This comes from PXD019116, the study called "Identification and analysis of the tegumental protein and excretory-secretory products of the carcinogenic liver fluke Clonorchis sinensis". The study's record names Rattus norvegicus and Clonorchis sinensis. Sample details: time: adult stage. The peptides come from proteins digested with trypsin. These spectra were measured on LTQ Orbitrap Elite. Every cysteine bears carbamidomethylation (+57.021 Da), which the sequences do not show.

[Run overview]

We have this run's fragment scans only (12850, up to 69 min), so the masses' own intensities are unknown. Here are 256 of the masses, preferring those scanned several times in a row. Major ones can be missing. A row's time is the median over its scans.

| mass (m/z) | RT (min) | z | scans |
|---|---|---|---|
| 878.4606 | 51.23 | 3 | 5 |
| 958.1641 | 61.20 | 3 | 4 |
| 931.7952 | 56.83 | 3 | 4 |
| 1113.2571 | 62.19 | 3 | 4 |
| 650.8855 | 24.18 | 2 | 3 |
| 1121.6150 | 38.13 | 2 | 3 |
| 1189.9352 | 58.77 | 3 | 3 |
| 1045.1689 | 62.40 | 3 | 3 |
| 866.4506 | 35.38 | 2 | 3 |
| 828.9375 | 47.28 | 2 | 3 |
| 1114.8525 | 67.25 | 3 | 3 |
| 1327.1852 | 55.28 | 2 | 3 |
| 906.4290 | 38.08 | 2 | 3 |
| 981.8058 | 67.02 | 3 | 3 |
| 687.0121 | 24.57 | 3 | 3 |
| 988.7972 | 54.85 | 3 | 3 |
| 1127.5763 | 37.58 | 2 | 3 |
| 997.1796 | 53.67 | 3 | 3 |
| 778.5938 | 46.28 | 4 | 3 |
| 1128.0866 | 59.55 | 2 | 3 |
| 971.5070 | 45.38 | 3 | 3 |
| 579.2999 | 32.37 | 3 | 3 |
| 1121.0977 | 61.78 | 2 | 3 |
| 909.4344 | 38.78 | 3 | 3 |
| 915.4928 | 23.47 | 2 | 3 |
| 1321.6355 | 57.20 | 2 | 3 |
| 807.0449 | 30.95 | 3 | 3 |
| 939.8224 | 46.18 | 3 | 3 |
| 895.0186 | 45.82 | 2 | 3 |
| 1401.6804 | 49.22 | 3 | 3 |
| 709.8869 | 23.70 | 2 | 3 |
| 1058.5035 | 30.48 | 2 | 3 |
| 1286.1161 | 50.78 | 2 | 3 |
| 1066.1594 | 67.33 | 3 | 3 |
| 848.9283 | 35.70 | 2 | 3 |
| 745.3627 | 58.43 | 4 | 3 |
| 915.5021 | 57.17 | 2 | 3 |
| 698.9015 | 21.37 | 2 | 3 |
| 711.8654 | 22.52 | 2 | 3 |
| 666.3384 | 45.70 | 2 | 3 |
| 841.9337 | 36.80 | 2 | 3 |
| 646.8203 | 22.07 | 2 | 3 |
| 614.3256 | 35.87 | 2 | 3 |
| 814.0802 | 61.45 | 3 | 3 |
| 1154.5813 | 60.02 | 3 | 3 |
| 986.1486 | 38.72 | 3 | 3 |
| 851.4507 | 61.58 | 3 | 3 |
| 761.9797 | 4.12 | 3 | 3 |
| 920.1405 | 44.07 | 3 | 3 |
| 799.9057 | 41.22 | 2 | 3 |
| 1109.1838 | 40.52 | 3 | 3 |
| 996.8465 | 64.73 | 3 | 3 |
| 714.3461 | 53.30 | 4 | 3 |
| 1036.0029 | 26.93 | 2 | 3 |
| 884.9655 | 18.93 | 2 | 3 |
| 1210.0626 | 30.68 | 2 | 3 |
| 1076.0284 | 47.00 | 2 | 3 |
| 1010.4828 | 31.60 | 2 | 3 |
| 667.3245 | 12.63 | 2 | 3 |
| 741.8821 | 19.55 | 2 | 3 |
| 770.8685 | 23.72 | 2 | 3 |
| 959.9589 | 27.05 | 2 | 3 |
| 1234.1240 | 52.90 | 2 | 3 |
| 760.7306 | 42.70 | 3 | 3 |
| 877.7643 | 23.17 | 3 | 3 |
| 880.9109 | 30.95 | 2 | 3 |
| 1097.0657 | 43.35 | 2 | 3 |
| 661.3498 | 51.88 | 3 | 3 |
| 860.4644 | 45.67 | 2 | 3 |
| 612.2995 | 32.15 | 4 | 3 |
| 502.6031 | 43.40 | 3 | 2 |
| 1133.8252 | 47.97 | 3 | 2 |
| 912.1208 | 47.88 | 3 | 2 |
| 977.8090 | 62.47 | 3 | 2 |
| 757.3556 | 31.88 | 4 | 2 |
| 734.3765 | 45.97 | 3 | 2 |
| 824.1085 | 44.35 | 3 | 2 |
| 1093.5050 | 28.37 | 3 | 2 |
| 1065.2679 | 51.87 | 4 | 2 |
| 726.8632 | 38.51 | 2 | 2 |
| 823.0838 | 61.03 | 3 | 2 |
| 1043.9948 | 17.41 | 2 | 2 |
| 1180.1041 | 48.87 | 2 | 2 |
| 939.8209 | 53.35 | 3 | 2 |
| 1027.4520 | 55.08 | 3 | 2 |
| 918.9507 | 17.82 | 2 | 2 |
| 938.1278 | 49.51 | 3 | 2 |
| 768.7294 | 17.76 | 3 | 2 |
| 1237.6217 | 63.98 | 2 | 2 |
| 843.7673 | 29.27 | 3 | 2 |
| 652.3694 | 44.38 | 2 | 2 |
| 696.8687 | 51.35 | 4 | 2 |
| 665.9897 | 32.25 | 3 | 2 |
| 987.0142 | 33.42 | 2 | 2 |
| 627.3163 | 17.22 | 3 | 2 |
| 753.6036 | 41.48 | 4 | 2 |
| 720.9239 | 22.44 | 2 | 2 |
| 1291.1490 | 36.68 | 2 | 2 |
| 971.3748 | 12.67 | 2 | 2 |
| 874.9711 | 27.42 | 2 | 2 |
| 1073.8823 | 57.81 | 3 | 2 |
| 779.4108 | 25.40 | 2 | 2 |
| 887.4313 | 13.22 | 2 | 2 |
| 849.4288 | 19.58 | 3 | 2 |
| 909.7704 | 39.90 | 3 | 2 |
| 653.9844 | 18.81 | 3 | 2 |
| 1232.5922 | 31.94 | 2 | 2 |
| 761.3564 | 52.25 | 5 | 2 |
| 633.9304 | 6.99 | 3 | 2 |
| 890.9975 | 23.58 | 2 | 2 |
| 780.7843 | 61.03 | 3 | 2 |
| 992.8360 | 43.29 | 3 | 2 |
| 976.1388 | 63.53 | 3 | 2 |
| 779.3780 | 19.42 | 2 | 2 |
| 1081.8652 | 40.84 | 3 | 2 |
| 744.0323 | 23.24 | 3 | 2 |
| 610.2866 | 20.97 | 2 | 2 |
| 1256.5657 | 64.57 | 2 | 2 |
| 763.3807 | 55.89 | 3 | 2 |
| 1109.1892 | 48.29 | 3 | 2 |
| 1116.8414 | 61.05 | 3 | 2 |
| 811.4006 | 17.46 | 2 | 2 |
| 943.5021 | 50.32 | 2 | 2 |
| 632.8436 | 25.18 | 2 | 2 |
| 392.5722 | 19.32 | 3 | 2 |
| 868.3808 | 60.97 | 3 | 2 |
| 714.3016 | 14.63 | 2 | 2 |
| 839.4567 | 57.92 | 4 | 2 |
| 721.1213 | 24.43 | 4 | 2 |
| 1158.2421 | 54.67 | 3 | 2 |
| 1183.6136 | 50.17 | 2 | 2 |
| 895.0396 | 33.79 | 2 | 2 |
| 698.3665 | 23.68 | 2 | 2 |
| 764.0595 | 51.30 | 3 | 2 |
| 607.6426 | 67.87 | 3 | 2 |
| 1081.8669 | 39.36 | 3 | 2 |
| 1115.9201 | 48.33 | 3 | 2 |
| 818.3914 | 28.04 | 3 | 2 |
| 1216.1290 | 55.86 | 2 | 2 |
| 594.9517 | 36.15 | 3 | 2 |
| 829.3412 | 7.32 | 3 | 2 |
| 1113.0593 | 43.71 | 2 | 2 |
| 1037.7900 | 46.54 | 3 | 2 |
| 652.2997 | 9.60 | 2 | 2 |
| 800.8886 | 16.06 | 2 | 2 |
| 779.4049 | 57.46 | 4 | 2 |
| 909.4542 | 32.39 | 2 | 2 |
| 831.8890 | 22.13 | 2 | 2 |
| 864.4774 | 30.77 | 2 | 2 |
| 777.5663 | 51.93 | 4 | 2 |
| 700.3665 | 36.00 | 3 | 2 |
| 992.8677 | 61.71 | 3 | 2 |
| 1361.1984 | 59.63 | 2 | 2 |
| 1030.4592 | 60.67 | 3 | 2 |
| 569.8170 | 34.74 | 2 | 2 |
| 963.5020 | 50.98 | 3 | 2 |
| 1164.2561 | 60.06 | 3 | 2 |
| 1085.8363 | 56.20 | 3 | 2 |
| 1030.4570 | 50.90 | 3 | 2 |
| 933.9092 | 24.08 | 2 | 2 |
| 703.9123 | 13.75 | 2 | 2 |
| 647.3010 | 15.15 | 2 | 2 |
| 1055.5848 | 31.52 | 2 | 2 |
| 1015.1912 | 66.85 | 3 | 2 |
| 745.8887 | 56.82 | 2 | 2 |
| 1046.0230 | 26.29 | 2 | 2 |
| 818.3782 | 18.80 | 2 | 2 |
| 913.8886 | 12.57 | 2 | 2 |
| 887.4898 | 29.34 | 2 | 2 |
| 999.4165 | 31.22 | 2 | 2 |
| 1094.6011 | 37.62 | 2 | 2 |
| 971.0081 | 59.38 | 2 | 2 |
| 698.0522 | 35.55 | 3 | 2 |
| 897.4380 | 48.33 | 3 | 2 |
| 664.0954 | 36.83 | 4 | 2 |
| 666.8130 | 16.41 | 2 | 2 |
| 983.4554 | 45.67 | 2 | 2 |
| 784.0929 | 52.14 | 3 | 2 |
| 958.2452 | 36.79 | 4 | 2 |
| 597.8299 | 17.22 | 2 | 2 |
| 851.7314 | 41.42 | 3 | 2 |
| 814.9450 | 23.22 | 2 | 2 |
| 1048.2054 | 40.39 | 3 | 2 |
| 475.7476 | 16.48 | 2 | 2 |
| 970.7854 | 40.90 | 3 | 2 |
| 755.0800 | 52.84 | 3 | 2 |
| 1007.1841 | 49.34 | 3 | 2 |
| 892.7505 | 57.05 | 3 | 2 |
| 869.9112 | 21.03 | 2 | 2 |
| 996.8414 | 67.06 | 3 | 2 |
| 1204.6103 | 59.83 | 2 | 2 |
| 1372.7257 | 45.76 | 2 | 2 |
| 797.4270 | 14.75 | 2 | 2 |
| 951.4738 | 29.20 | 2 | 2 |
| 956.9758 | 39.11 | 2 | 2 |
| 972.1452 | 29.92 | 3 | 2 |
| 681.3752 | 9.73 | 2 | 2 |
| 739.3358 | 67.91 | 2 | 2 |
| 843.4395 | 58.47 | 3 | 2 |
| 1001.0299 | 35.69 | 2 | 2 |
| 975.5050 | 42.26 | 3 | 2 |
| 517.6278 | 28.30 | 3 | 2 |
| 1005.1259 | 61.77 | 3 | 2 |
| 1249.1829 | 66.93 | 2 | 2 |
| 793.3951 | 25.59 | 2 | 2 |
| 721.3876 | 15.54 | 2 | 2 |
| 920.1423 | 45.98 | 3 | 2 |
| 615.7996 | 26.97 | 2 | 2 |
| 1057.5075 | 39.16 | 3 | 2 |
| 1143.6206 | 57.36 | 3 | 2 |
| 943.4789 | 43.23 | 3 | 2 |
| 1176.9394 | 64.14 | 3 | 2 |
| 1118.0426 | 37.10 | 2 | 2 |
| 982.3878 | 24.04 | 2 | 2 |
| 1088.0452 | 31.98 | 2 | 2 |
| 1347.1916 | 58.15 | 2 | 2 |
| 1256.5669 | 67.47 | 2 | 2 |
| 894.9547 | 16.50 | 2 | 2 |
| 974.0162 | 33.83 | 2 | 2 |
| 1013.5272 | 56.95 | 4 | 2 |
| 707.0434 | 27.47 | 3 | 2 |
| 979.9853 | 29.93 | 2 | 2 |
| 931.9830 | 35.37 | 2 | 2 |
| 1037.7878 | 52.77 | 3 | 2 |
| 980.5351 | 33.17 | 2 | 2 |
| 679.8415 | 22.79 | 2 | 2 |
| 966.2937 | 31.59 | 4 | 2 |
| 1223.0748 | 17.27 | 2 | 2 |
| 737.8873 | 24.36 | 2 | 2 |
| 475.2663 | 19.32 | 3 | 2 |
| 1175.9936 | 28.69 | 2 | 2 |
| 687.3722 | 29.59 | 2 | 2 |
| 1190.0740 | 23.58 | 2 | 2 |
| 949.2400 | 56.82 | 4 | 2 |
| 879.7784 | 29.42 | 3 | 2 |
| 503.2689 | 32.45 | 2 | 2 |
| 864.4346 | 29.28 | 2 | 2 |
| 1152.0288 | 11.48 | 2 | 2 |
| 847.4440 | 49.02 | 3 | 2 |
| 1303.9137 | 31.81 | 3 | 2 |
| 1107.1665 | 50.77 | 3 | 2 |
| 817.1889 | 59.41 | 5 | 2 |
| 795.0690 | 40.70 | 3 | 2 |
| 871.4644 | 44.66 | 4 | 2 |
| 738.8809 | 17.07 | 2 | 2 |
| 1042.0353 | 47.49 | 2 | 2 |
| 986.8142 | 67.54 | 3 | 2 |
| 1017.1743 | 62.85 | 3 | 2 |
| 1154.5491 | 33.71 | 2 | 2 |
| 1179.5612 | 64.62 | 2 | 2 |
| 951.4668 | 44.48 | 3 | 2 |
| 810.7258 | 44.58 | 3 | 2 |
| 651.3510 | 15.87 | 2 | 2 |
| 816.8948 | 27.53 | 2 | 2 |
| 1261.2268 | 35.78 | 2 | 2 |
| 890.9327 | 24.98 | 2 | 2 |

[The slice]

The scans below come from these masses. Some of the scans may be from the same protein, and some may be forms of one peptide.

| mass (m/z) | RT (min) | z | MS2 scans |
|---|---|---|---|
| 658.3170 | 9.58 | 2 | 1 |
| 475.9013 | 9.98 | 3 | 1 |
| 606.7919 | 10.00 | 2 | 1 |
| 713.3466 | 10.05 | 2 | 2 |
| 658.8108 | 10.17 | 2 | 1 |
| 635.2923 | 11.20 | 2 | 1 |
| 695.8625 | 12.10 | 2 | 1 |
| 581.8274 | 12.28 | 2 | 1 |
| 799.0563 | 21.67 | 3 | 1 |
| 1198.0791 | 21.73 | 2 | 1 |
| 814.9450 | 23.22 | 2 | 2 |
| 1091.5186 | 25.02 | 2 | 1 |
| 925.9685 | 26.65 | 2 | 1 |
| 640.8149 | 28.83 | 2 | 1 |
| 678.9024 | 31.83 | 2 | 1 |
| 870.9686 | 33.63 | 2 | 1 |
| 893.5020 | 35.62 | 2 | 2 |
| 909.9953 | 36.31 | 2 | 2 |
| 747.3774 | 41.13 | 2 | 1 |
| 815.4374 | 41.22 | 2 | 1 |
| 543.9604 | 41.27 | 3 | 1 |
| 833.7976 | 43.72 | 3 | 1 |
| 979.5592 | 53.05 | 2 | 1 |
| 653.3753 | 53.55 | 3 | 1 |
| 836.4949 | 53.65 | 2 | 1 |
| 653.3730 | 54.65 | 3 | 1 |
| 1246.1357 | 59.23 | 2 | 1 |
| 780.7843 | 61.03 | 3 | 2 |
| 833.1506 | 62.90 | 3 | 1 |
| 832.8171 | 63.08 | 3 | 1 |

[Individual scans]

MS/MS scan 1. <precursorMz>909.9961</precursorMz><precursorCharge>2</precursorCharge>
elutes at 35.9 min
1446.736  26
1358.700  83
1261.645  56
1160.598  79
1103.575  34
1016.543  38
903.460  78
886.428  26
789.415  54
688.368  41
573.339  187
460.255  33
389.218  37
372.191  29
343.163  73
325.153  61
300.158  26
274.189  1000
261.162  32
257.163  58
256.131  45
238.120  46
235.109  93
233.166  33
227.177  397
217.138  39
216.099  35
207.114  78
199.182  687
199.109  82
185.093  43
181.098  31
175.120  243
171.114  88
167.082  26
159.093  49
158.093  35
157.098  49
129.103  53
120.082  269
Marked peaks: F immonium = 120.082, internal-SP-CO = 157.098, y1-NH3 = 158.093, internal-SP-H2O = 167.082, internal-PT-CO = 171.114, y1 = 175.120, internal-PT-H2O = 181.098, internal-SP = 185.093, internal-PT = 199.109, a2 = 199.182, internal-FS-CO = 207.114, internal-NT = 216.099, b2 = 227.177, internal-IF-CO = 233.166, internal-FS = 235.109, internal-PTG-H2O = 238.120, internal-PTG = 256.131, y2-NH3 = 257.163, internal-IF = 261.162, y2 = 274.189, internal-DLA = 300.158, internal-SPTG = 343.163, y3-NH3 = 372.191, y3 = 389.218, y4 = 460.255, y5 = 573.339, y6 = 688.368, y7 = 789.415, y8-NH3 = 886.428, y8 = 903.460, y9 = 1016.543, y10 = 1103.575, y11 = 1160.598, y12 = 1261.645, y13 = 1358.700
Sequence: LIFSPTGSLNTDLADVR
Conf.: high

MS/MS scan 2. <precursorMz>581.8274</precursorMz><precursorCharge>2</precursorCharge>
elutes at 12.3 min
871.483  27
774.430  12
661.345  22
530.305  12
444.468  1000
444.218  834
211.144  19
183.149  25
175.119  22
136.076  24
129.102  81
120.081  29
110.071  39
Marked peaks: Y immonium = 136.076, y1 = 175.119, y5 = 530.305, y6 = 661.345, y7 = 774.430, y8 = 871.483
Sequence: KYPLMAAVNR
Conf.: fairly high

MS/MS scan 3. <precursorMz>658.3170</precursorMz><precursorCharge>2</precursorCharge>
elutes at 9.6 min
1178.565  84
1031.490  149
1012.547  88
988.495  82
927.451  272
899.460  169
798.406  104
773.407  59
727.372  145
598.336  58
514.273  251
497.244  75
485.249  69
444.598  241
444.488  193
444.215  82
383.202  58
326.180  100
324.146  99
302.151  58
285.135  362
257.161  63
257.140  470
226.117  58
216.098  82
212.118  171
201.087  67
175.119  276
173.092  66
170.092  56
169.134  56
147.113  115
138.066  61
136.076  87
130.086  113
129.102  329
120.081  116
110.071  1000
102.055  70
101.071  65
Marked peaks: H immonium = 110.071, F immonium = 120.081, internal-TA = 173.092, y1 = 175.119, internal-GPA = 226.117, a2 = 257.140, b2 = 285.135, internal-AVM = 302.151, y3-NH3 = 326.180, y4-NH3 = 383.202, y5-NH3 = 497.244, y5 = 514.273, y10 = 1031.490, y11 = 1178.565
Sequence: HFTAVMDNGPAR
Conf.: fairly high

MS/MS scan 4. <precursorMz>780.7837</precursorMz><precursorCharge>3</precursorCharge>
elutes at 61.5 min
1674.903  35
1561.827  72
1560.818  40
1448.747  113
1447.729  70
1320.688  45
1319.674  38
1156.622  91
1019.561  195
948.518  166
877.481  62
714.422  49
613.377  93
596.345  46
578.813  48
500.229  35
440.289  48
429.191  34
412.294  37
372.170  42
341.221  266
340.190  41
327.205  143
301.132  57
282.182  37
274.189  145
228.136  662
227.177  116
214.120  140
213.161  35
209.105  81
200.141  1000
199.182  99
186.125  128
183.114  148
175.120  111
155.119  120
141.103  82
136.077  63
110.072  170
Marked peaks: H immonium = 110.072, Y immonium = 136.077, y1 = 175.120, internal-NV-CO = 186.125, internal-IL-CO = 199.182, a2 = 200.141, internal-HA = 209.105, internal-VL = 213.161, internal-NV = 214.120, internal-IL = 227.177, b2 = 228.136, y2 = 274.189, internal-YH = 301.132, internal-LNV = 327.205, internal-PLE = 340.190, b3 = 341.221, internal-AYH = 372.170, internal-GAYH = 429.191, internal-LLNV = 440.289, y10++ = 578.813, y5-NH3 = 596.345, y5 = 613.377, y6 = 714.422, y7 = 877.481, y8 = 948.518, y9 = 1019.561, y10 = 1156.622, y11 = 1319.674, y11 M+1 = 1320.688, y13 = 1447.729, y14 = 1560.818, y14 M+1 = 1561.827
Sequence: NILLNVLLGAYHAAYTPLEVR
Conf.: high

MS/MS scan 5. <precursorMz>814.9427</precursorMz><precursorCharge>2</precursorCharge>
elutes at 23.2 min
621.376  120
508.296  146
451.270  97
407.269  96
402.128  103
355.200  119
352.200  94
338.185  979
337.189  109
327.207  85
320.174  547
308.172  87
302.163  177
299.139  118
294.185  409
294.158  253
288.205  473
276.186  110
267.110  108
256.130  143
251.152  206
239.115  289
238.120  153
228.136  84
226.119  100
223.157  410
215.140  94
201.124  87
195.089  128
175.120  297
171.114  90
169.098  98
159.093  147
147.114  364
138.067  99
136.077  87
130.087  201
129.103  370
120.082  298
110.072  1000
Marked peaks: H immonium = 110.072, F immonium = 120.082, y1-H2O = 129.103, y1-NH3 = 130.087, y1 = 147.114, internal-IG = 171.114, b2 = 201.124, internal-TL = 215.140, internal-HI-CO = 223.157, internal-TH = 239.115, internal-HI = 251.152, y2 = 294.185, internal-HIG = 308.172, b3-H2O = 320.174, internal-LVN = 327.207, b3 = 338.185, internal-THI = 352.200, internal-NGDD = 402.128, y3 = 407.269, b4 = 451.270, b5 = 508.296, b6 = 621.376
Sequence: VTHIGLVNGDDTLFK
Conf.: high

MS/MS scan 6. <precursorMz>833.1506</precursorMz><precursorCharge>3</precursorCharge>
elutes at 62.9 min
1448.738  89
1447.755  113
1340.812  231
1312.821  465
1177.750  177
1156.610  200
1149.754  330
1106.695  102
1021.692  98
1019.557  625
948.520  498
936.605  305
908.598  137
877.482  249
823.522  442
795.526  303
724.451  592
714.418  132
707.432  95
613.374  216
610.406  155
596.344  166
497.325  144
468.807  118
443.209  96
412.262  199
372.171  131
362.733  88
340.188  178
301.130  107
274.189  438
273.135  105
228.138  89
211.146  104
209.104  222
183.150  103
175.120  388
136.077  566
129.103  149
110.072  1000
Marked peaks: H immonium = 110.072, Y immonium = 136.077, y1 = 175.120, internal-PL-CO = 183.150, internal-HA = 209.104, internal-PL = 211.146, internal-YH-CO = 273.135, y2 = 274.189, internal-YH = 301.130, internal-PLE = 340.188, b6++ = 362.733, internal-AYH = 372.171, b7++ = 412.262, internal-AYHA = 443.209, b8++ = 468.807, b4 = 497.325, y5-NH3 = 596.344, b5 = 610.406, y5 = 613.374, b6-NH3 = 707.432, y6 = 714.418, b6 = 724.451, a7 = 795.526, b7 = 823.522, y7 = 877.482, b8 = 936.605, y8 = 948.520, y9 = 1019.557, b10 = 1106.695, a11 = 1149.754, y10 = 1156.610, b11 = 1177.750, a12 = 1312.821, b12 = 1340.812, y13 = 1447.755
Sequence: RNILLNVLLGAYHAAYTPLEVR at M+1
Conf.: high

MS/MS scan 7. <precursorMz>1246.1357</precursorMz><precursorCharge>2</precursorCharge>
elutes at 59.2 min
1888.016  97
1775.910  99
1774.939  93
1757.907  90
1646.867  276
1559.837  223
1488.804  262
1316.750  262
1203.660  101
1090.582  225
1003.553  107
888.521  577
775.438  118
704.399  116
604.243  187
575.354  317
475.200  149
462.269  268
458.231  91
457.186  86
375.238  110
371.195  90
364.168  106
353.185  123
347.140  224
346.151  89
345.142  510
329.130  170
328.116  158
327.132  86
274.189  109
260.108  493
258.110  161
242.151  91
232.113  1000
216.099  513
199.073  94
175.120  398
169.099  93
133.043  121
Marked peaks: a1 = 133.043, y1 = 175.120, internal-SQ = 216.099, a2 = 232.113, internal-LQ = 242.151, internal-QE = 258.110, b2 = 260.108, y2 = 274.189, internal-SQE-H2O = 327.132, b3-H2O = 329.130, internal-SQE = 345.142, b3 = 347.140, internal-QEL-H2O = 353.185, internal-QEL = 371.195, y3 = 375.238, b4-H2O = 457.186, internal-SQEL = 458.231, y4 = 462.269, b4 = 475.200, y5 = 575.354, b5 = 604.243, y6 = 704.399, y7 = 775.438, y8 = 888.521, y9 = 1003.553, y10 = 1090.582, y11 = 1203.660, y12 = 1316.750, y14 = 1488.804, y15 = 1559.837, y16 = 1646.867, y17-NH3 = 1757.907, y17 = 1774.939, y18 = 1888.016
Sequence: CVSQELQSAGDLLSDLAEISTVR
Conf.: high

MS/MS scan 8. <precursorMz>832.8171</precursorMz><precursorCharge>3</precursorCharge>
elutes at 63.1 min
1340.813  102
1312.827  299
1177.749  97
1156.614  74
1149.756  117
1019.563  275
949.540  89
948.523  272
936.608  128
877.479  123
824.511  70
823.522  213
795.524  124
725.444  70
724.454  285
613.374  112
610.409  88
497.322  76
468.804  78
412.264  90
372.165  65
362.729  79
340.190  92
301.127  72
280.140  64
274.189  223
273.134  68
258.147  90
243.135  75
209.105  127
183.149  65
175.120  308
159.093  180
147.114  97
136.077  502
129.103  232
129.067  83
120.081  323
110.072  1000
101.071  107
Compared with scan 4, this peptide measures about 156.10 Da heavier. Recurring here: that scan's y1, y2, y5, y7, y8, y9 and y10. Moved by the same mass: scan 4's b3 to 497.322 (b4 here).
Marked peaks: internal-GA-CO = 101.071, H immonium = 110.072, internal-GA = 129.067, Y immonium = 136.077, y1 = 175.120, internal-HA = 209.105, internal-LE = 243.135, y2 = 274.189, internal-HAA = 280.140, internal-PLE = 340.190, b6++ = 362.729, b7++ = 412.264, b8++ = 468.804, b4 = 497.322, b5 = 610.409, y5 = 613.374, b6 = 724.454, a7 = 795.524, b7 = 823.522, y7 = 877.479, b8 = 936.608, y8 = 948.523, y9 = 1019.563, a11 = 1149.756, y10 = 1156.614, b11 = 1177.749, a12 = 1312.827, b12 = 1340.813
Sequence: RNILLNVLLGAYHAAYTPLEVR
Conf.: high

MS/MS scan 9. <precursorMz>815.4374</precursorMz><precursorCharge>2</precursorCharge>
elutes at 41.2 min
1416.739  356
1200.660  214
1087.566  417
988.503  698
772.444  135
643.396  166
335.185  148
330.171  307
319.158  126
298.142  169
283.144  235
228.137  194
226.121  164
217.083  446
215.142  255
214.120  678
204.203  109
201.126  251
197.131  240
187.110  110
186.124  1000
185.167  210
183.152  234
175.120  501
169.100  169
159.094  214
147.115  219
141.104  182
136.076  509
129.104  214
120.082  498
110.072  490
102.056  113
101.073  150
Marked peaks: Q immonium = 101.073, E immonium = 102.056, internal-VS-H2O = 169.100, y1 = 175.120, a2 = 186.124, internal-VS = 187.110, b2 = 214.120, internal-SE = 217.083, internal-NL = 228.137, b3-H2O = 283.144, y5 = 643.396, y6 = 772.444, y8 = 988.503, y9 = 1087.566, y10 = 1200.660, y12 = 1416.739
Sequence: NVSELVSEELQNLR
Conf.: high

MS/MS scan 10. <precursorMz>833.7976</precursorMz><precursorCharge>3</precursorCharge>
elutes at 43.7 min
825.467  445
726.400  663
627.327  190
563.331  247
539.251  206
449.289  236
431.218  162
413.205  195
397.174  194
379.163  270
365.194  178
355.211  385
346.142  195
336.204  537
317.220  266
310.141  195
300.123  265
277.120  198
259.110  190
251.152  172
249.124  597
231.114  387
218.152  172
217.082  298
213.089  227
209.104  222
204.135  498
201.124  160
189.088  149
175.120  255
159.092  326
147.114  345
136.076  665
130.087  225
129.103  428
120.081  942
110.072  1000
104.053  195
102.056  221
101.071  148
Marked peaks: H immonium = 110.072, y1-H2O = 129.103, y1-NH3 = 130.087, Y immonium = 136.076, y1 = 147.114, y2 = 204.135, y3 = 317.220, b3 = 336.204, internal-HLN = 365.194, internal-IDTT = 431.218, b4 = 449.289, b5 = 563.331, b6 = 726.400, b7 = 825.467
Sequence: VVHLNYVPPNSAAIDTTLYLIGK at M+1
Conf.: low
Next best: VVHLNYVPPN[Deamidated]SAAIDTTLYLIGK [low]
The 1 Da shift has two readings: isotope or deamidation.

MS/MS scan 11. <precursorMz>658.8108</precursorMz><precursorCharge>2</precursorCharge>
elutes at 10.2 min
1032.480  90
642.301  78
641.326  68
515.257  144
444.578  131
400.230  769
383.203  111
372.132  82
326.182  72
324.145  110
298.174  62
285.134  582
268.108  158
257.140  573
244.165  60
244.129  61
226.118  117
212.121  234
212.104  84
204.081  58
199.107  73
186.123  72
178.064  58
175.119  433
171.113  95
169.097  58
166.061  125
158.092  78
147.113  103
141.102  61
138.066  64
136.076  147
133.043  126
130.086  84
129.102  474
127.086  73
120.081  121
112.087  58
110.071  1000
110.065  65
Against scan 3, this peptide measures about 0.99 Da heavier. Shared peaks include that scan's b2 and y1. Moved by the same mass: that scan's y5 to 515.257, y10 to 1032.480.
Marked peaks: H immonium = 110.071, R-NH3 immonium = 112.087, F immonium = 120.081, internal-PA-CO = 141.102, y1-NH3 = 158.092, internal-PA = 169.097, internal-AV = 171.113, y1 = 175.119, internal-GPA = 226.118, a2 = 257.140, b2 = 285.134, y3-NH3 = 326.182, y4-NH3 = 383.203, y4 = 400.230, y5 = 515.257, y10 = 1032.480
Sequence: HFTAVMDN[Deamidated]GPAR
Conf.: medium

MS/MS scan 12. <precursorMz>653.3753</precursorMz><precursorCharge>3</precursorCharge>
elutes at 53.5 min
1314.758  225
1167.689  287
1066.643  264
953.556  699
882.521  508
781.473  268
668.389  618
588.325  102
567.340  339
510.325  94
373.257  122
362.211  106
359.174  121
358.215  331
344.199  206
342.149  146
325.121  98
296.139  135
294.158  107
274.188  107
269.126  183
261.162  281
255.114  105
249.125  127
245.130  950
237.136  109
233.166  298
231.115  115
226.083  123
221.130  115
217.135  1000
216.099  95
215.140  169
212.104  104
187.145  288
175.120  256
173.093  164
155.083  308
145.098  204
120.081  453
Marked peaks: F immonium = 120.081, a2 = 145.098, b2-H2O = 155.083, b2 = 173.093, y1 = 175.120, internal-TI-CO = 187.145, internal-NP = 212.104, internal-TI = 215.140, internal-TN = 216.099, internal-PF-CO = 217.135, internal-FT-CO = 221.130, internal-FT-H2O = 231.115, internal-FL-CO = 233.166, internal-HV = 237.136, internal-PF = 245.130, internal-FT = 249.125, internal-FL = 261.162, b3-H2O = 269.126, y2 = 274.188, internal-GHV = 294.158, internal-TGH = 296.139, internal-LFT-H2O = 344.199, internal-PFL = 358.215, internal-NPF = 359.174, internal-LFT = 362.211, y3 = 373.257, y5 = 567.340, y6 = 668.389, y7 = 781.473, y8 = 882.521, y9 = 953.556, y10 = 1066.643, y11 = 1167.689, y12 = 1314.758
Sequence: ATNPFLFTIATLTGHVVR
Conf.: high

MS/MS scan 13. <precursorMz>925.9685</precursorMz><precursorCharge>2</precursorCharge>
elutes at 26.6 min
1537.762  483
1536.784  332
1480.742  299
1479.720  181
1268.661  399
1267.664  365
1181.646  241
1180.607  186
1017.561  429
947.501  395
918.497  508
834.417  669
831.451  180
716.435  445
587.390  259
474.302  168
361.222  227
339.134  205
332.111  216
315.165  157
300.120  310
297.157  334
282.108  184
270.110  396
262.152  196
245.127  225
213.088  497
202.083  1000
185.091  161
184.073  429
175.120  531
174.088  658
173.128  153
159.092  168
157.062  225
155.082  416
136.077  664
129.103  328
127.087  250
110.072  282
Marked peaks: internal-GP-CO = 127.087, Y immonium = 136.077, internal-GP = 155.082, a2 = 174.088, y1 = 175.120, b2-H2O = 184.073, internal-PD-CO = 185.091, b2 = 202.083, internal-PD = 213.088, y2-NH3 = 245.127, y2 = 262.152, internal-GPD = 270.110, internal-PDS-H2O = 282.108, b3-H2O = 297.157, internal-PDS = 300.120, b3 = 315.165, internal-SDE = 332.111, y3 = 361.222, y4 = 474.302, y5 = 587.390, y6 = 716.435, y7 = 831.451, y8 = 918.497, y9 = 1017.561, y10 = 1180.607, y11 = 1267.664, y11 M+1 = 1268.661, y13 = 1479.720, y14 = 1536.784
Sequence: NSIGPDSYVSDEIIVSR
Conf.: high

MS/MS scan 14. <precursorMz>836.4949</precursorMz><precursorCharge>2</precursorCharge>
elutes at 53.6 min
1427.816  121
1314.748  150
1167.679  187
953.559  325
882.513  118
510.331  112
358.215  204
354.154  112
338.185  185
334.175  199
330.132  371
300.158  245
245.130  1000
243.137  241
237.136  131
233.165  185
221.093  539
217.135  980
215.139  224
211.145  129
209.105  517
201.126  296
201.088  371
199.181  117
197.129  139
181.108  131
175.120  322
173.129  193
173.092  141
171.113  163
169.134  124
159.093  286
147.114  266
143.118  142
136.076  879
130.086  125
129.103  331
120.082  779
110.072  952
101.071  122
Against scan 12, this peptide measures about 286.13 Da lighter. Shared peaks include scan 12's y1, y8, y9, y11 and y12.
Marked peaks: H immonium = 110.072, F immonium = 120.082, internal-AT = 173.092, y1 = 175.120, internal-TI-H2O = 197.129, internal-TI = 215.139, a2 = 217.135, internal-HV = 237.136, b2 = 245.130, b3 = 358.215, y8 = 882.513, y9 = 953.559, y11 = 1167.679, y12 = 1314.748, y13 = 1427.816
Sequence: PFLFTIATLTGHVVR
Conf.: medium

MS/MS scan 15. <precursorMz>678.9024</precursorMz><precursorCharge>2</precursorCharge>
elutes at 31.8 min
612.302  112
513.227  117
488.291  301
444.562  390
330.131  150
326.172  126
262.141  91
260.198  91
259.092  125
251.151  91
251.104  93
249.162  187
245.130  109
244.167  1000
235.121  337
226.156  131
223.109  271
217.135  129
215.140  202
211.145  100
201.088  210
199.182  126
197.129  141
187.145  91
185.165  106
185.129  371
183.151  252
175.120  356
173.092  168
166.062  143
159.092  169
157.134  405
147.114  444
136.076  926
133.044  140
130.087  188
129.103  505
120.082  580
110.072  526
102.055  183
Marked peaks: E immonium = 102.055, F immonium = 120.082, y1-H2O = 129.103, y1-NH3 = 130.087, y1 = 147.114, a2 = 157.134, b2 = 185.129, y2-H2O = 226.156, y2 = 244.167, internal-AEE = 330.131, y4 = 488.291
Sequence: IAEELTIVPFPK
Conf.: fairly high

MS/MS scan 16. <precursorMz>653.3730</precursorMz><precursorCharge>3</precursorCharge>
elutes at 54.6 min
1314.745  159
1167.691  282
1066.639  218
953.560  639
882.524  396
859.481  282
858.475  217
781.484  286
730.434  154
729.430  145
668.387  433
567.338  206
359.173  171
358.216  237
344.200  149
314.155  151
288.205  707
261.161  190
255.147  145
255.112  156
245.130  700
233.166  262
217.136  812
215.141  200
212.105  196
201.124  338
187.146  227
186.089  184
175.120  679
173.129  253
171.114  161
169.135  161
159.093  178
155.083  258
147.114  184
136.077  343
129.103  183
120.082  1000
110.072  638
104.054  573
The same precursor as scan 12. Shared peaks include that scan's y5, y6, y7, y8, y9, y10, y11 and y12.
Marked peaks: H immonium = 110.072, F immonium = 120.082, b2-H2O = 155.083, y1 = 175.120, internal-PFL = 358.216, internal-NPF = 359.173, y5 = 567.338, y6 = 668.387, y7 = 781.484, y8 = 882.524, y9 = 953.560, y10 = 1066.639, y11 = 1167.691, y12 = 1314.745
Sequence: ATNPFLFTIATLTGHVVR
Conf.: fairly high

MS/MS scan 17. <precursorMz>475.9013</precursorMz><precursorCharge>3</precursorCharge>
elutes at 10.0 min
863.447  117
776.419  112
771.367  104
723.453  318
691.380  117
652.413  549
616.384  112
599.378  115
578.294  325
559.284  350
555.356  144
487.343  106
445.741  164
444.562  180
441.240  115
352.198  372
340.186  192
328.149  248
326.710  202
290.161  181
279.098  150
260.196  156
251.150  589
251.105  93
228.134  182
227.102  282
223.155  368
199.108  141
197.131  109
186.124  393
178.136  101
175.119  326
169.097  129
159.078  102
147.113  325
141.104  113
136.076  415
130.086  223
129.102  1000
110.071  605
Marked peaks: Y immonium = 136.076, y1 = 175.119, a2 = 186.124, y4 = 487.343, y5 = 616.384, y6 = 776.419, y7 = 863.447
Sequence: NVYDASCEAIKR
Conf.: fairly high

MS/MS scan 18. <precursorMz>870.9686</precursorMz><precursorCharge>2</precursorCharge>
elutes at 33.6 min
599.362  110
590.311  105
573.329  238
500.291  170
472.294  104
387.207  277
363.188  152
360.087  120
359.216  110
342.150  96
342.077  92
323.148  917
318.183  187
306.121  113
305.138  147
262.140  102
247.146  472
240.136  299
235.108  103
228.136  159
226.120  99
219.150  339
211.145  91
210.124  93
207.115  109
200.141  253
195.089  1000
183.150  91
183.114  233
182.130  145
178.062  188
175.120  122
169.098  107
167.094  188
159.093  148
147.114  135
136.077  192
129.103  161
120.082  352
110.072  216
Marked peaks: H immonium = 110.072, F immonium = 120.082, y1-H2O = 129.103, y1 = 147.114, a2 = 167.094, b2 = 195.089, internal-PAA = 240.136, y2 = 262.140, b3-H2O = 305.138, b3-NH3 = 306.121, b3 = 323.148, internal-PAAF = 387.207, internal-PAAFL = 500.291, b6 = 590.311, internal-PAAFLV = 599.362
Sequence: GHQVPAAFLVMASGLDK
Conf.: fairly high

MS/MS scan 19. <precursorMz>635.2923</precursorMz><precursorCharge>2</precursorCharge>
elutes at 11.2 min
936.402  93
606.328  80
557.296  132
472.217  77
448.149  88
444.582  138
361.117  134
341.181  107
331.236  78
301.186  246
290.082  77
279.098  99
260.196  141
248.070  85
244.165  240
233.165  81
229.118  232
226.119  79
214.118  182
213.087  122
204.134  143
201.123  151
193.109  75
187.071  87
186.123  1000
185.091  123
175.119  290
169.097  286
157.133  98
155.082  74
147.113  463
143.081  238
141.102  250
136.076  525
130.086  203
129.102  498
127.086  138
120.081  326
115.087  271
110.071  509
Marked peaks: y1-H2O = 129.102, y1-NH3 = 130.086, Y immonium = 136.076, y1 = 147.113, a2 = 186.123, b2 = 214.118, y2 = 260.196, y3 = 331.236, internal-CEA = 361.117, internal-ASCE = 448.149
Sequence: NVYDASCEAIK
Conf.: fairly high

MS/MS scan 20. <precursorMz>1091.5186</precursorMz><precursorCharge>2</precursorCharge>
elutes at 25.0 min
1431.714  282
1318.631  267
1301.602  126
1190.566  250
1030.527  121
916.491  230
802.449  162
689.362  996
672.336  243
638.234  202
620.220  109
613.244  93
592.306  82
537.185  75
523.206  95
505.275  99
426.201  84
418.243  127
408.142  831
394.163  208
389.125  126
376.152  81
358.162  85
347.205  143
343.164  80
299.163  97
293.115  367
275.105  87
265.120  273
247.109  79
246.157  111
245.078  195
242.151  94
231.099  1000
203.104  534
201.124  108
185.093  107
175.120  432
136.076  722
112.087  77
Marked peaks: R-NH3 immonium = 112.087, Y immonium = 136.076, y1 = 175.120, internal-PS = 185.093, a2 = 203.104, b2 = 231.099, internal-LQ = 242.151, internal-ED = 245.078, y2 = 246.157, internal-EY-CO = 265.120, internal-EY-H2O = 275.105, internal-EY = 293.115, internal-PSSA = 343.164, y3 = 347.205, internal-EDI = 358.162, b3-H2O = 376.152, internal-CNN = 389.125, b3 = 394.163, internal-YED = 408.142, y4 = 418.243, y5 = 505.275, b4 = 523.206, internal-EYED = 537.185, y6 = 592.306, b5-H2O = 620.220, b5 = 638.234, y7-NH3 = 672.336, y7 = 689.362, y8 = 802.449, y9 = 916.491, y10 = 1030.527, y11 = 1190.566, y12-NH3 = 1301.602, y12 = 1318.631, y13 = 1431.714
Sequence: TEYEDILQCNNLPSSATAR
Conf.: high

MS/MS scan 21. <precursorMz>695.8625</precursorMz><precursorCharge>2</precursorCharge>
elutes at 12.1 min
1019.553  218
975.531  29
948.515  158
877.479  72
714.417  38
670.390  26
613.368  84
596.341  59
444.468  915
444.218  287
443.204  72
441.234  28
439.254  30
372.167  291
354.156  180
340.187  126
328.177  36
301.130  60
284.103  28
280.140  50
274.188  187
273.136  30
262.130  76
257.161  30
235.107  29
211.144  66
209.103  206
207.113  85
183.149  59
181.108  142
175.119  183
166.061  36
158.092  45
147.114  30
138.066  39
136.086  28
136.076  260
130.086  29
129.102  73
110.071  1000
Compared with scan 4, this peptide measures about 949.62 Da lighter. Recurring here: that scan's y1, y2, y5, y6, y7, y8 and y9.
Marked peaks: H immonium = 110.071, Y immonium = 136.076, y1-NH3 = 158.092, y1 = 175.119, internal-HA-CO = 181.108, internal-PL-CO = 183.149, a2 = 207.113, internal-HA = 209.103, internal-PL = 211.144, b2 = 235.107, y2-NH3 = 257.161, internal-YH-CO = 273.136, y2 = 274.188, internal-HAA = 280.140, internal-YH = 301.130, internal-PLE = 340.187, b3-H2O = 354.156, b3 = 372.167, internal-PLEV = 439.254, internal-TPLE = 441.234, b4 = 443.204, y5-NH3 = 596.341, y5 = 613.368, y6 = 714.417, y7 = 877.479, y8 = 948.515, y9 = 1019.553
Sequence: AYHAAYTPLEVR
Conf.: high

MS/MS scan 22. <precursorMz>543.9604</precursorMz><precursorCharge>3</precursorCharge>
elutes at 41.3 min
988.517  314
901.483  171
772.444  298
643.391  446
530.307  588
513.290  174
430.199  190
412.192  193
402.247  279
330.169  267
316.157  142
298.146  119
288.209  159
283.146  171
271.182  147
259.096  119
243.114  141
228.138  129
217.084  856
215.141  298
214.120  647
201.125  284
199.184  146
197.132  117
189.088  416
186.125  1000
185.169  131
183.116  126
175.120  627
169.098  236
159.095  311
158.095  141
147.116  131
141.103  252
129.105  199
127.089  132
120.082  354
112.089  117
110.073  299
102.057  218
Same neutral mass as scan 9, at another charge and at about the same time. Recurring here: scan 9's b2, y1, y5, y6 and y8.
Marked peaks: E immonium = 102.057, R-NH3 immonium = 112.089, y1-NH3 = 158.095, y1 = 175.120, a2 = 186.125, internal-SE-CO = 189.088, b2 = 214.120, internal-SE = 217.084, internal-EE = 259.096, y2-NH3 = 271.182, b3-H2O = 283.146, y2 = 288.209, internal-SEL = 330.169, y3 = 402.247, b4 = 430.199, y4 = 530.307, y5 = 643.391, y6 = 772.444, y7 = 901.483, y8 = 988.517
Sequence: NVSELVSEELQNLR
Conf.: high

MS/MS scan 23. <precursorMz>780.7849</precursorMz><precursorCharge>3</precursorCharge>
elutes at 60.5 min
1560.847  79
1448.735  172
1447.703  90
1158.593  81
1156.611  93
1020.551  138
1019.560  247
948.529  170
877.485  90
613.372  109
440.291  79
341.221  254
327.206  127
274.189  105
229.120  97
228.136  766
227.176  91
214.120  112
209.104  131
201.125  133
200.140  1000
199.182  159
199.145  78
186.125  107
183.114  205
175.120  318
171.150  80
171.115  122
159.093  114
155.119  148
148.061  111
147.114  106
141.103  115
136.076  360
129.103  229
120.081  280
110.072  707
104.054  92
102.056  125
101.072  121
The same precursor as scan 4. Recurring here: scan 4's b3, y1, y2, y5, y7, y8, y9 and y10.
Marked peaks: E immonium = 102.056, H immonium = 110.072, Y immonium = 136.076, internal-LG = 171.115, y1 = 175.120, internal-NV-CO = 186.125, internal-IL-CO = 199.182, a2 = 200.140, internal-EV-CO = 201.125, internal-HA = 209.104, internal-NV = 214.120, internal-IL = 227.176, b2 = 228.136, internal-EV = 229.120, y2 = 274.189, internal-LNV = 327.206, b3 = 341.221, internal-LLNV = 440.291, y5 = 613.372, y7 = 877.485, y8 = 948.529, y9 = 1019.560, y10 = 1156.611
Sequence: NILLNVLLGAYHAAYTPLEVR
Conf.: high

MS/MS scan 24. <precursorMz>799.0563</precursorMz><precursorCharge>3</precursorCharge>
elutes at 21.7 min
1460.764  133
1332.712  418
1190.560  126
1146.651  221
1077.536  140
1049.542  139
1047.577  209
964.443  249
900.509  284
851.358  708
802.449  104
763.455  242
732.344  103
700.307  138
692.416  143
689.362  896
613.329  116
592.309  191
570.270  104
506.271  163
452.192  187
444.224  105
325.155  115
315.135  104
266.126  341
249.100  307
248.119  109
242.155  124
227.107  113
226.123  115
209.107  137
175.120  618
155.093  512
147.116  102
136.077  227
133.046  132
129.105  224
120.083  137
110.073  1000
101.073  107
Compared with scan 20, this peptide measures about 213.12 Da heavier. The peaks in common include scan 20's y1, y6, y7, y8 and y11. Moved by the same mass: scan 20's b2 to 444.224 (b4 here), b5 to 851.358 (b7 here).
Marked peaks: Q immonium = 101.073, Y immonium = 136.077, y1 = 175.120, b4 = 444.224, y6 = 592.309, y7 = 689.362, y8 = 802.449, b7 = 851.358, b8 = 964.443, b9 = 1077.536, y11 = 1190.560
Sequence: GRTEYEDILQCNNLPSSATAR
Conf.: fairly high

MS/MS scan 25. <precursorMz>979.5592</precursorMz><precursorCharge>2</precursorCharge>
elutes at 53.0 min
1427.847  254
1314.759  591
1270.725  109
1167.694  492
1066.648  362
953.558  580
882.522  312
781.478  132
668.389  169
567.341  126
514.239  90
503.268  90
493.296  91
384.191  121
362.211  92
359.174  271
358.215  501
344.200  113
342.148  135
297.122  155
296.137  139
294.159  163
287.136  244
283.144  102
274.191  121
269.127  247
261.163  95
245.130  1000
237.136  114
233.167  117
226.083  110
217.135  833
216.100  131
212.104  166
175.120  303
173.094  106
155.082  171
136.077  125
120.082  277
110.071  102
The same neutral mass as scan 12, at another charge. Shared peaks include that scan's y5, y6, y7, y8, y9, y10, y11 and y12.
Marked peaks: H immonium = 110.071, F immonium = 120.082, b2-H2O = 155.082, b2 = 173.094, y1 = 175.120, internal-NP = 212.104, internal-TN = 216.100, internal-PF-CO = 217.135, internal-FL-CO = 233.167, internal-HV = 237.136, internal-PF = 245.130, internal-FL = 261.163, b3-H2O = 269.127, y2 = 274.191, b3 = 287.136, internal-GHV = 294.159, internal-TGH = 296.137, internal-LFT-H2O = 344.200, internal-PFL = 358.215, internal-NPF = 359.174, internal-LFT = 362.211, b4 = 384.191, y4-NH3 = 493.296, b5-NH3 = 514.239, y5 = 567.341, y6 = 668.389, y7 = 781.478, y8 = 882.522, y9 = 953.558, y10 = 1066.648, y11 = 1167.694, y12 = 1314.759, y13 = 1427.847
Sequence: ATNPFLFTIATLTGHVVR
Conf.: high

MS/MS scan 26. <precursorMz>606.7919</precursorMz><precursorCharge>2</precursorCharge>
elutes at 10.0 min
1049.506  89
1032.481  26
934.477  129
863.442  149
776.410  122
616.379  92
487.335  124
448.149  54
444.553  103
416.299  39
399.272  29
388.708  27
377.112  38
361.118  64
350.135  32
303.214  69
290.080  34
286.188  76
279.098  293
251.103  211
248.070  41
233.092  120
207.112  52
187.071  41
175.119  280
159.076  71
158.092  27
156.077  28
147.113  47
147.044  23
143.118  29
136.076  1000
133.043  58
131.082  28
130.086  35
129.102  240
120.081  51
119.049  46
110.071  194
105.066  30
Relative to scan 17, the neutral mass is about 213.11 Da lighter. Recurring here: that scan's y1, y4, y5, y6 and y7.
Marked peaks: internal-AS-CO = 131.082, C(cam) immonium = 133.043, Y immonium = 136.076, y1-NH3 = 158.092, internal-AS = 159.076, y1 = 175.119, internal-DA = 187.071, internal-SC = 248.070, a2 = 251.103, b2 = 279.098, y2-NH3 = 286.188, internal-CE = 290.080, y2 = 303.214, b3 = 350.135, internal-CEA = 361.118, internal-SCE = 377.112, y6++ = 388.708, y3-NH3 = 399.272, y3 = 416.299, internal-ASCE = 448.149, y4 = 487.335, y5 = 616.379, y6 = 776.410, y7 = 863.442, y8 = 934.477, y9-NH3 = 1032.481, y9 = 1049.506
Sequence: YDASCEAIKR
Conf.: high

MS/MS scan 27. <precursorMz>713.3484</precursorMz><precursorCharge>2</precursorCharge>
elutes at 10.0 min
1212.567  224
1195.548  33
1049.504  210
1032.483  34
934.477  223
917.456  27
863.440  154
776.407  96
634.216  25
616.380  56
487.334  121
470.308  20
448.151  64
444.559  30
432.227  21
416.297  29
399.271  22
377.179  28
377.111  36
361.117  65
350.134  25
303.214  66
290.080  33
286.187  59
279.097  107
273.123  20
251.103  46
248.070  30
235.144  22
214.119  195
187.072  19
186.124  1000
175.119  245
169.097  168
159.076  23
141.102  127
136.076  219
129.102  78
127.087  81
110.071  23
Same neutral mass as scan 17, at another charge and at about the same time. Shared peaks include scan 17's y1, y4, y5, y6 and y7.
Marked peaks: Y immonium = 136.076, internal-AS = 159.076, y1 = 175.119, a2 = 186.124, internal-DA = 187.072, b2 = 214.119, internal-SC = 248.070, internal-YD-CO = 251.103, internal-YD = 279.097, y2-NH3 = 286.187, internal-CE = 290.080, y2 = 303.214, internal-YDA = 350.134, internal-CEA = 361.117, internal-SCE = 377.111, b3 = 377.179, y3-NH3 = 399.271, y3 = 416.297, y7++ = 432.227, internal-ASCE = 448.151, y4-NH3 = 470.308, y4 = 487.334, y5 = 616.380, y6 = 776.407, y7 = 863.440, y8-NH3 = 917.456, y8 = 934.477, y9-NH3 = 1032.483, y9 = 1049.504, y10-NH3 = 1195.548, y10 = 1212.567
Sequence: NVYDASCEAIKR
Conf.: high

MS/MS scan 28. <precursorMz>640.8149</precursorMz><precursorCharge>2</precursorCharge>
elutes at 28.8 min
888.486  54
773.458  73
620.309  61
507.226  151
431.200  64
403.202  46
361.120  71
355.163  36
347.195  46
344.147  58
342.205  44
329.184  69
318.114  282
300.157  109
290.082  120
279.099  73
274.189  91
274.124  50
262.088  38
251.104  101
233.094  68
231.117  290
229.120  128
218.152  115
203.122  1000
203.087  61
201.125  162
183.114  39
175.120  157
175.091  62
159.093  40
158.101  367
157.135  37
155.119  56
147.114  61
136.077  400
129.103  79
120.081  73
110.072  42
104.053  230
Marked peaks: M immonium = 104.053, y1-H2O = 129.103, y1 = 147.114, internal-MA-CO = 175.091, y2-NH3 = 201.125, internal-MA = 203.087, a2 = 203.122, y2 = 218.152, internal-DL = 229.120, b2 = 231.117, internal-CE-CO = 262.088, internal-LC = 274.124, internal-CE = 290.082, internal-ADL = 300.157, internal-MAD = 318.114, y3-H2O = 329.184, internal-DLL = 342.205, b3-H2O = 344.147, y3 = 347.195, internal-CEA = 361.120, internal-MADL = 431.200, y4 = 507.226, y5 = 620.309
Sequence: MVMADLLCEAK
Conf.: high

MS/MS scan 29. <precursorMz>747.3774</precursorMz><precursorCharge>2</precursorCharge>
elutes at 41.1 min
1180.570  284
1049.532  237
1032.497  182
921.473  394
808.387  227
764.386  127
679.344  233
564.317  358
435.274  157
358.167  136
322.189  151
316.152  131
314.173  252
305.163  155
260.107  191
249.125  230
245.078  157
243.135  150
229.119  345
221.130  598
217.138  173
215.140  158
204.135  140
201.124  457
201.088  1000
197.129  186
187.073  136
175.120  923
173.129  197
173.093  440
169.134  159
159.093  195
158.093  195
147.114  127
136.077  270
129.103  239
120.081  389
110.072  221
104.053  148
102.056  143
Marked peaks: E immonium = 102.056, M immonium = 104.053, F immonium = 120.081, y1-NH3 = 158.093, a2 = 173.093, y1 = 175.120, b2 = 201.088, internal-EI-CO = 215.140, internal-EI = 243.135, internal-ED = 245.078, internal-MQ = 260.107, y2-NH3 = 305.163, b3 = 314.173, y2 = 322.189, y3 = 435.274, y4 = 564.317, y5 = 679.344, y6 = 808.387, y7 = 921.473, y8-NH3 = 1032.497, y8 = 1049.532, y9 = 1180.570
Sequence: AEIMQLEDELFR
Conf.: high

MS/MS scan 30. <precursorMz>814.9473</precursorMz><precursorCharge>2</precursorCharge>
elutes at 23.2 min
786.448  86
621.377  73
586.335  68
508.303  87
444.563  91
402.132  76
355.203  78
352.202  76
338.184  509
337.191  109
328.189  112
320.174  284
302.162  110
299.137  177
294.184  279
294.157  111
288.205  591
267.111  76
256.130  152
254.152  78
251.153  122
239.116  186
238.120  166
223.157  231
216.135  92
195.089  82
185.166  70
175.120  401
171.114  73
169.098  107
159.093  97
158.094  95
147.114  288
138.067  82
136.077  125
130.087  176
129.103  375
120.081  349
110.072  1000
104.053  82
Same precursor as scan 5 and at about the same time. Recurring here: scan 5's b3, b6, y1 and y2.
Marked peaks: H immonium = 110.072, F immonium = 120.081, y1-H2O = 129.103, y1-NH3 = 130.087, y1 = 147.114, internal-IG = 171.114, internal-HI-CO = 223.157, internal-TH = 239.116, internal-HI = 251.153, y2 = 294.184, b3-H2O = 320.174, b3 = 338.184, internal-THI = 352.202, internal-NGDD = 402.132, b6 = 621.377
Sequence: VTHIGLVNGDDTLFK
Conf.: fairly high

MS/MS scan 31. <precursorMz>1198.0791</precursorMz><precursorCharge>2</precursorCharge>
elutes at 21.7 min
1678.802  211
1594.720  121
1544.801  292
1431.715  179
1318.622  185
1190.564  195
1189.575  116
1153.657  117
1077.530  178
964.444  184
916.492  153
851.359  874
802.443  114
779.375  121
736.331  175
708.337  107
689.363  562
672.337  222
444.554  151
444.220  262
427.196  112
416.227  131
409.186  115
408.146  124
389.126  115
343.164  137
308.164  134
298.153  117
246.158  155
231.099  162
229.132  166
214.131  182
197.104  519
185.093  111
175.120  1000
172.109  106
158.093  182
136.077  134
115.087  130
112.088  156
Same neutral mass as scan 24, at another charge and at about the same time. Shared peaks include that scan's b4, b7, b8, b9, y1, y7, y8 and y11.
Marked peaks: R-NH3 immonium = 112.088, Y immonium = 136.077, y1-NH3 = 158.093, y1 = 175.120, internal-PS = 185.093, b2-NH3 = 197.104, b2 = 214.131, y2-NH3 = 229.132, internal-TE = 231.099, y2 = 246.158, b3-NH3 = 298.153, internal-PSSA = 343.164, internal-CNN = 389.126, internal-YED = 408.146, a4 = 416.227, b4-NH3 = 427.196, b4 = 444.220, y7-NH3 = 672.337, y7 = 689.363, a6 = 708.337, b6 = 736.331, y8 = 802.443, b7 = 851.359, y9 = 916.492, b8 = 964.444, b9 = 1077.530, precursor-NH3++ = 1189.575, y11 = 1190.564, y12 = 1318.622, y13 = 1431.715, y14 = 1544.801
Sequence: GRTEYEDILQCNNLPSSATAR
Conf.: high

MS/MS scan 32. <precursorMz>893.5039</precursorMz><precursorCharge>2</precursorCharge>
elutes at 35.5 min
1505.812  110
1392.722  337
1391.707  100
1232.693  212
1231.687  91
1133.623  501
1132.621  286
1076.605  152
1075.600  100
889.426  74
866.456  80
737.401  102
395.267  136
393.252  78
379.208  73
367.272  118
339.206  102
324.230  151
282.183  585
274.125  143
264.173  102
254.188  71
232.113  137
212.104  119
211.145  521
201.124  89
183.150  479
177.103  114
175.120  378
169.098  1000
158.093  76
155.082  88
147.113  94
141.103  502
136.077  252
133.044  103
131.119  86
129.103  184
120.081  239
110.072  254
Marked peaks: F immonium = 120.081, C(cam) immonium = 133.044, a2 = 141.103, internal-GP = 155.082, y1-NH3 = 158.093, b2 = 169.098, y1 = 175.120, internal-PL-CO = 183.150, internal-PL = 211.145, a3 = 254.188, b3-H2O = 264.173, internal-LC = 274.125, b3 = 282.183, internal-PLL = 324.230, internal-PLQ = 339.206, a4 = 367.272, y3 = 379.208, b4 = 395.267, y7 = 737.401, y10 = 1075.600, y11 = 1132.621, b11-NH3 = 1133.623, y12 = 1231.687, y13 = 1391.707
Sequence: APLLCVGPLQTASVGFR
Conf.: high

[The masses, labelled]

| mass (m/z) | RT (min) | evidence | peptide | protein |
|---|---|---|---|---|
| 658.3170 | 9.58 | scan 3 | HFTAVMDNGPAR | Leucyl aminopeptidase yscIV (A0A8T1M8L8) |
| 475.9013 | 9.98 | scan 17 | NVYDASCEAIKR | Leucyl aminopeptidase yscIV (A0A8T1M8L8) |
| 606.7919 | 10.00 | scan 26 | YDASCEAIKR | Leucyl aminopeptidase yscIV (A0A8T1M8L8) |
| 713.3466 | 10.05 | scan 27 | NVYDASCEAIKR | Leucyl aminopeptidase yscIV (A0A8T1M8L8) |
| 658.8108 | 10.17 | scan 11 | HFTAVMDN[Deamidated]GPAR (uncertain) | Leucyl aminopeptidase yscIV (A0A8T1M8L8), if the peptide is right |
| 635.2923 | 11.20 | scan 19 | NVYDASCEAIK | Leucyl aminopeptidase yscIV (A0A8T1M8L8) |
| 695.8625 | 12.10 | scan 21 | AYHAAYTPLEVR | Leucyl aminopeptidase yscIV (A0A8T1M8L8) |
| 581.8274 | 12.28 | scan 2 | KYPLMAAVNR | Leucyl aminopeptidase yscIV (A0A8T1M8L8) |
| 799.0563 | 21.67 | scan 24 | GRTEYEDILQCNNLPSSATAR | Leucyl aminopeptidase yscIV (A0A8T1M8L8) |
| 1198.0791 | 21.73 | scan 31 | GRTEYEDILQCNNLPSSATAR | Leucyl aminopeptidase yscIV (A0A8T1M8L8) |
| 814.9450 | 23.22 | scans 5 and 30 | VTHIGLVNGDDTLFK | Leucyl aminopeptidase yscIV (A0A8T1M8L8) |
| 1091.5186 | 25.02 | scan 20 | TEYEDILQCNNLPSSATAR | Leucyl aminopeptidase yscIV (A0A8T1M8L8) |
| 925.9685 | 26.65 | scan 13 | NSIGPDSYVSDEIIVSR | Leucyl aminopeptidase yscIV (A0A8T1M8L8) |
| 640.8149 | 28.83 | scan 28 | MVMADLLCEAK | Leucyl aminopeptidase yscIV (A0A8T1M8L8) |
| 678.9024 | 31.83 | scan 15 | IAEELTIVPFPK | Leucyl aminopeptidase yscIV (A0A8T1M8L8) |
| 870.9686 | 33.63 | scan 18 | GHQVPAAFLVMASGLDK | Leucyl aminopeptidase yscIV (A0A8T1M8L8) |
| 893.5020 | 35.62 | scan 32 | APLLCVGPLQTASVGFR | Leucyl aminopeptidase yscIV (A0A8T1M8L8) |
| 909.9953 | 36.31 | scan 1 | LIFSPTGSLNTDLADVR | Leucyl aminopeptidase yscIV (A0A8T1M8L8) |
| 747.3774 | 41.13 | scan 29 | AEIMQLEDELFR | Uncharacterized protein (G7YH33) |
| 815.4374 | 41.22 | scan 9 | NVSELVSEELQNLR | Uncharacterized protein (G7YH33) |
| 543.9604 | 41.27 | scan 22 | NVSELVSEELQNLR | Uncharacterized protein (G7YH33) |
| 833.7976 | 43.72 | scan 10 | VVHLNYVPPNSAAIDTTLYLIGK at M+1 (uncertain) | Leucyl aminopeptidase yscIV (A0A8T1M8L8) |
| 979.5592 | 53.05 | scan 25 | ATNPFLFTIATLTGHVVR | Leucyl aminopeptidase yscIV (A0A8T1M8L8) |
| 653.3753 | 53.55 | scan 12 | ATNPFLFTIATLTGHVVR | Leucyl aminopeptidase yscIV (A0A8T1M8L8) |
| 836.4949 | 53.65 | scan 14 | PFLFTIATLTGHVVR (uncertain) | Leucyl aminopeptidase yscIV (A0A8T1M8L8), if the peptide is right |
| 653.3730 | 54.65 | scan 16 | ATNPFLFTIATLTGHVVR | Leucyl aminopeptidase yscIV (A0A8T1M8L8) |
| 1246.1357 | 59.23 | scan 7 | CVSQELQSAGDLLSDLAEISTVR | Leucyl aminopeptidase yscIV (A0A8T1M8L8) |
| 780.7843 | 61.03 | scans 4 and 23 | NILLNVLLGAYHAAYTPLEVR | Leucyl aminopeptidase yscIV (A0A8T1M8L8) |
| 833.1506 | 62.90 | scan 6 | RNILLNVLLGAYHAAYTPLEVR at M+1 | Leucyl aminopeptidase yscIV (A0A8T1M8L8) |
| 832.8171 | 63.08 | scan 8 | RNILLNVLLGAYHAAYTPLEVR | Leucyl aminopeptidase yscIV (A0A8T1M8L8) |

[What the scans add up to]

- Scans 1, 2, 3, 4, 5, 6, 7, 8, 10, 12, 13, 15, 16, 17, 18, 19, 20, 21, 23, 24, 25, 26, 27, 28, 30, 31 and 32: 20 peptides of Leucyl aminopeptidase yscIV (CSKR_103728, A0A8T1M8L8). These scans cover residues 50-61, 67-95, 103-119, 124-145, 155-169, 222-231, 243-265, 321-337, 353-363, 369-386, 390-401, 404-426 and 435-472 of its 519 residues. Scans 11 and 14 may belong here too.
- Scans 9, 22 and 29: 2 peptides of Uncharacterized protein (CLF_107714, G7YH33). These scans cover residues 295-308 and 721-732 of its 800 residues.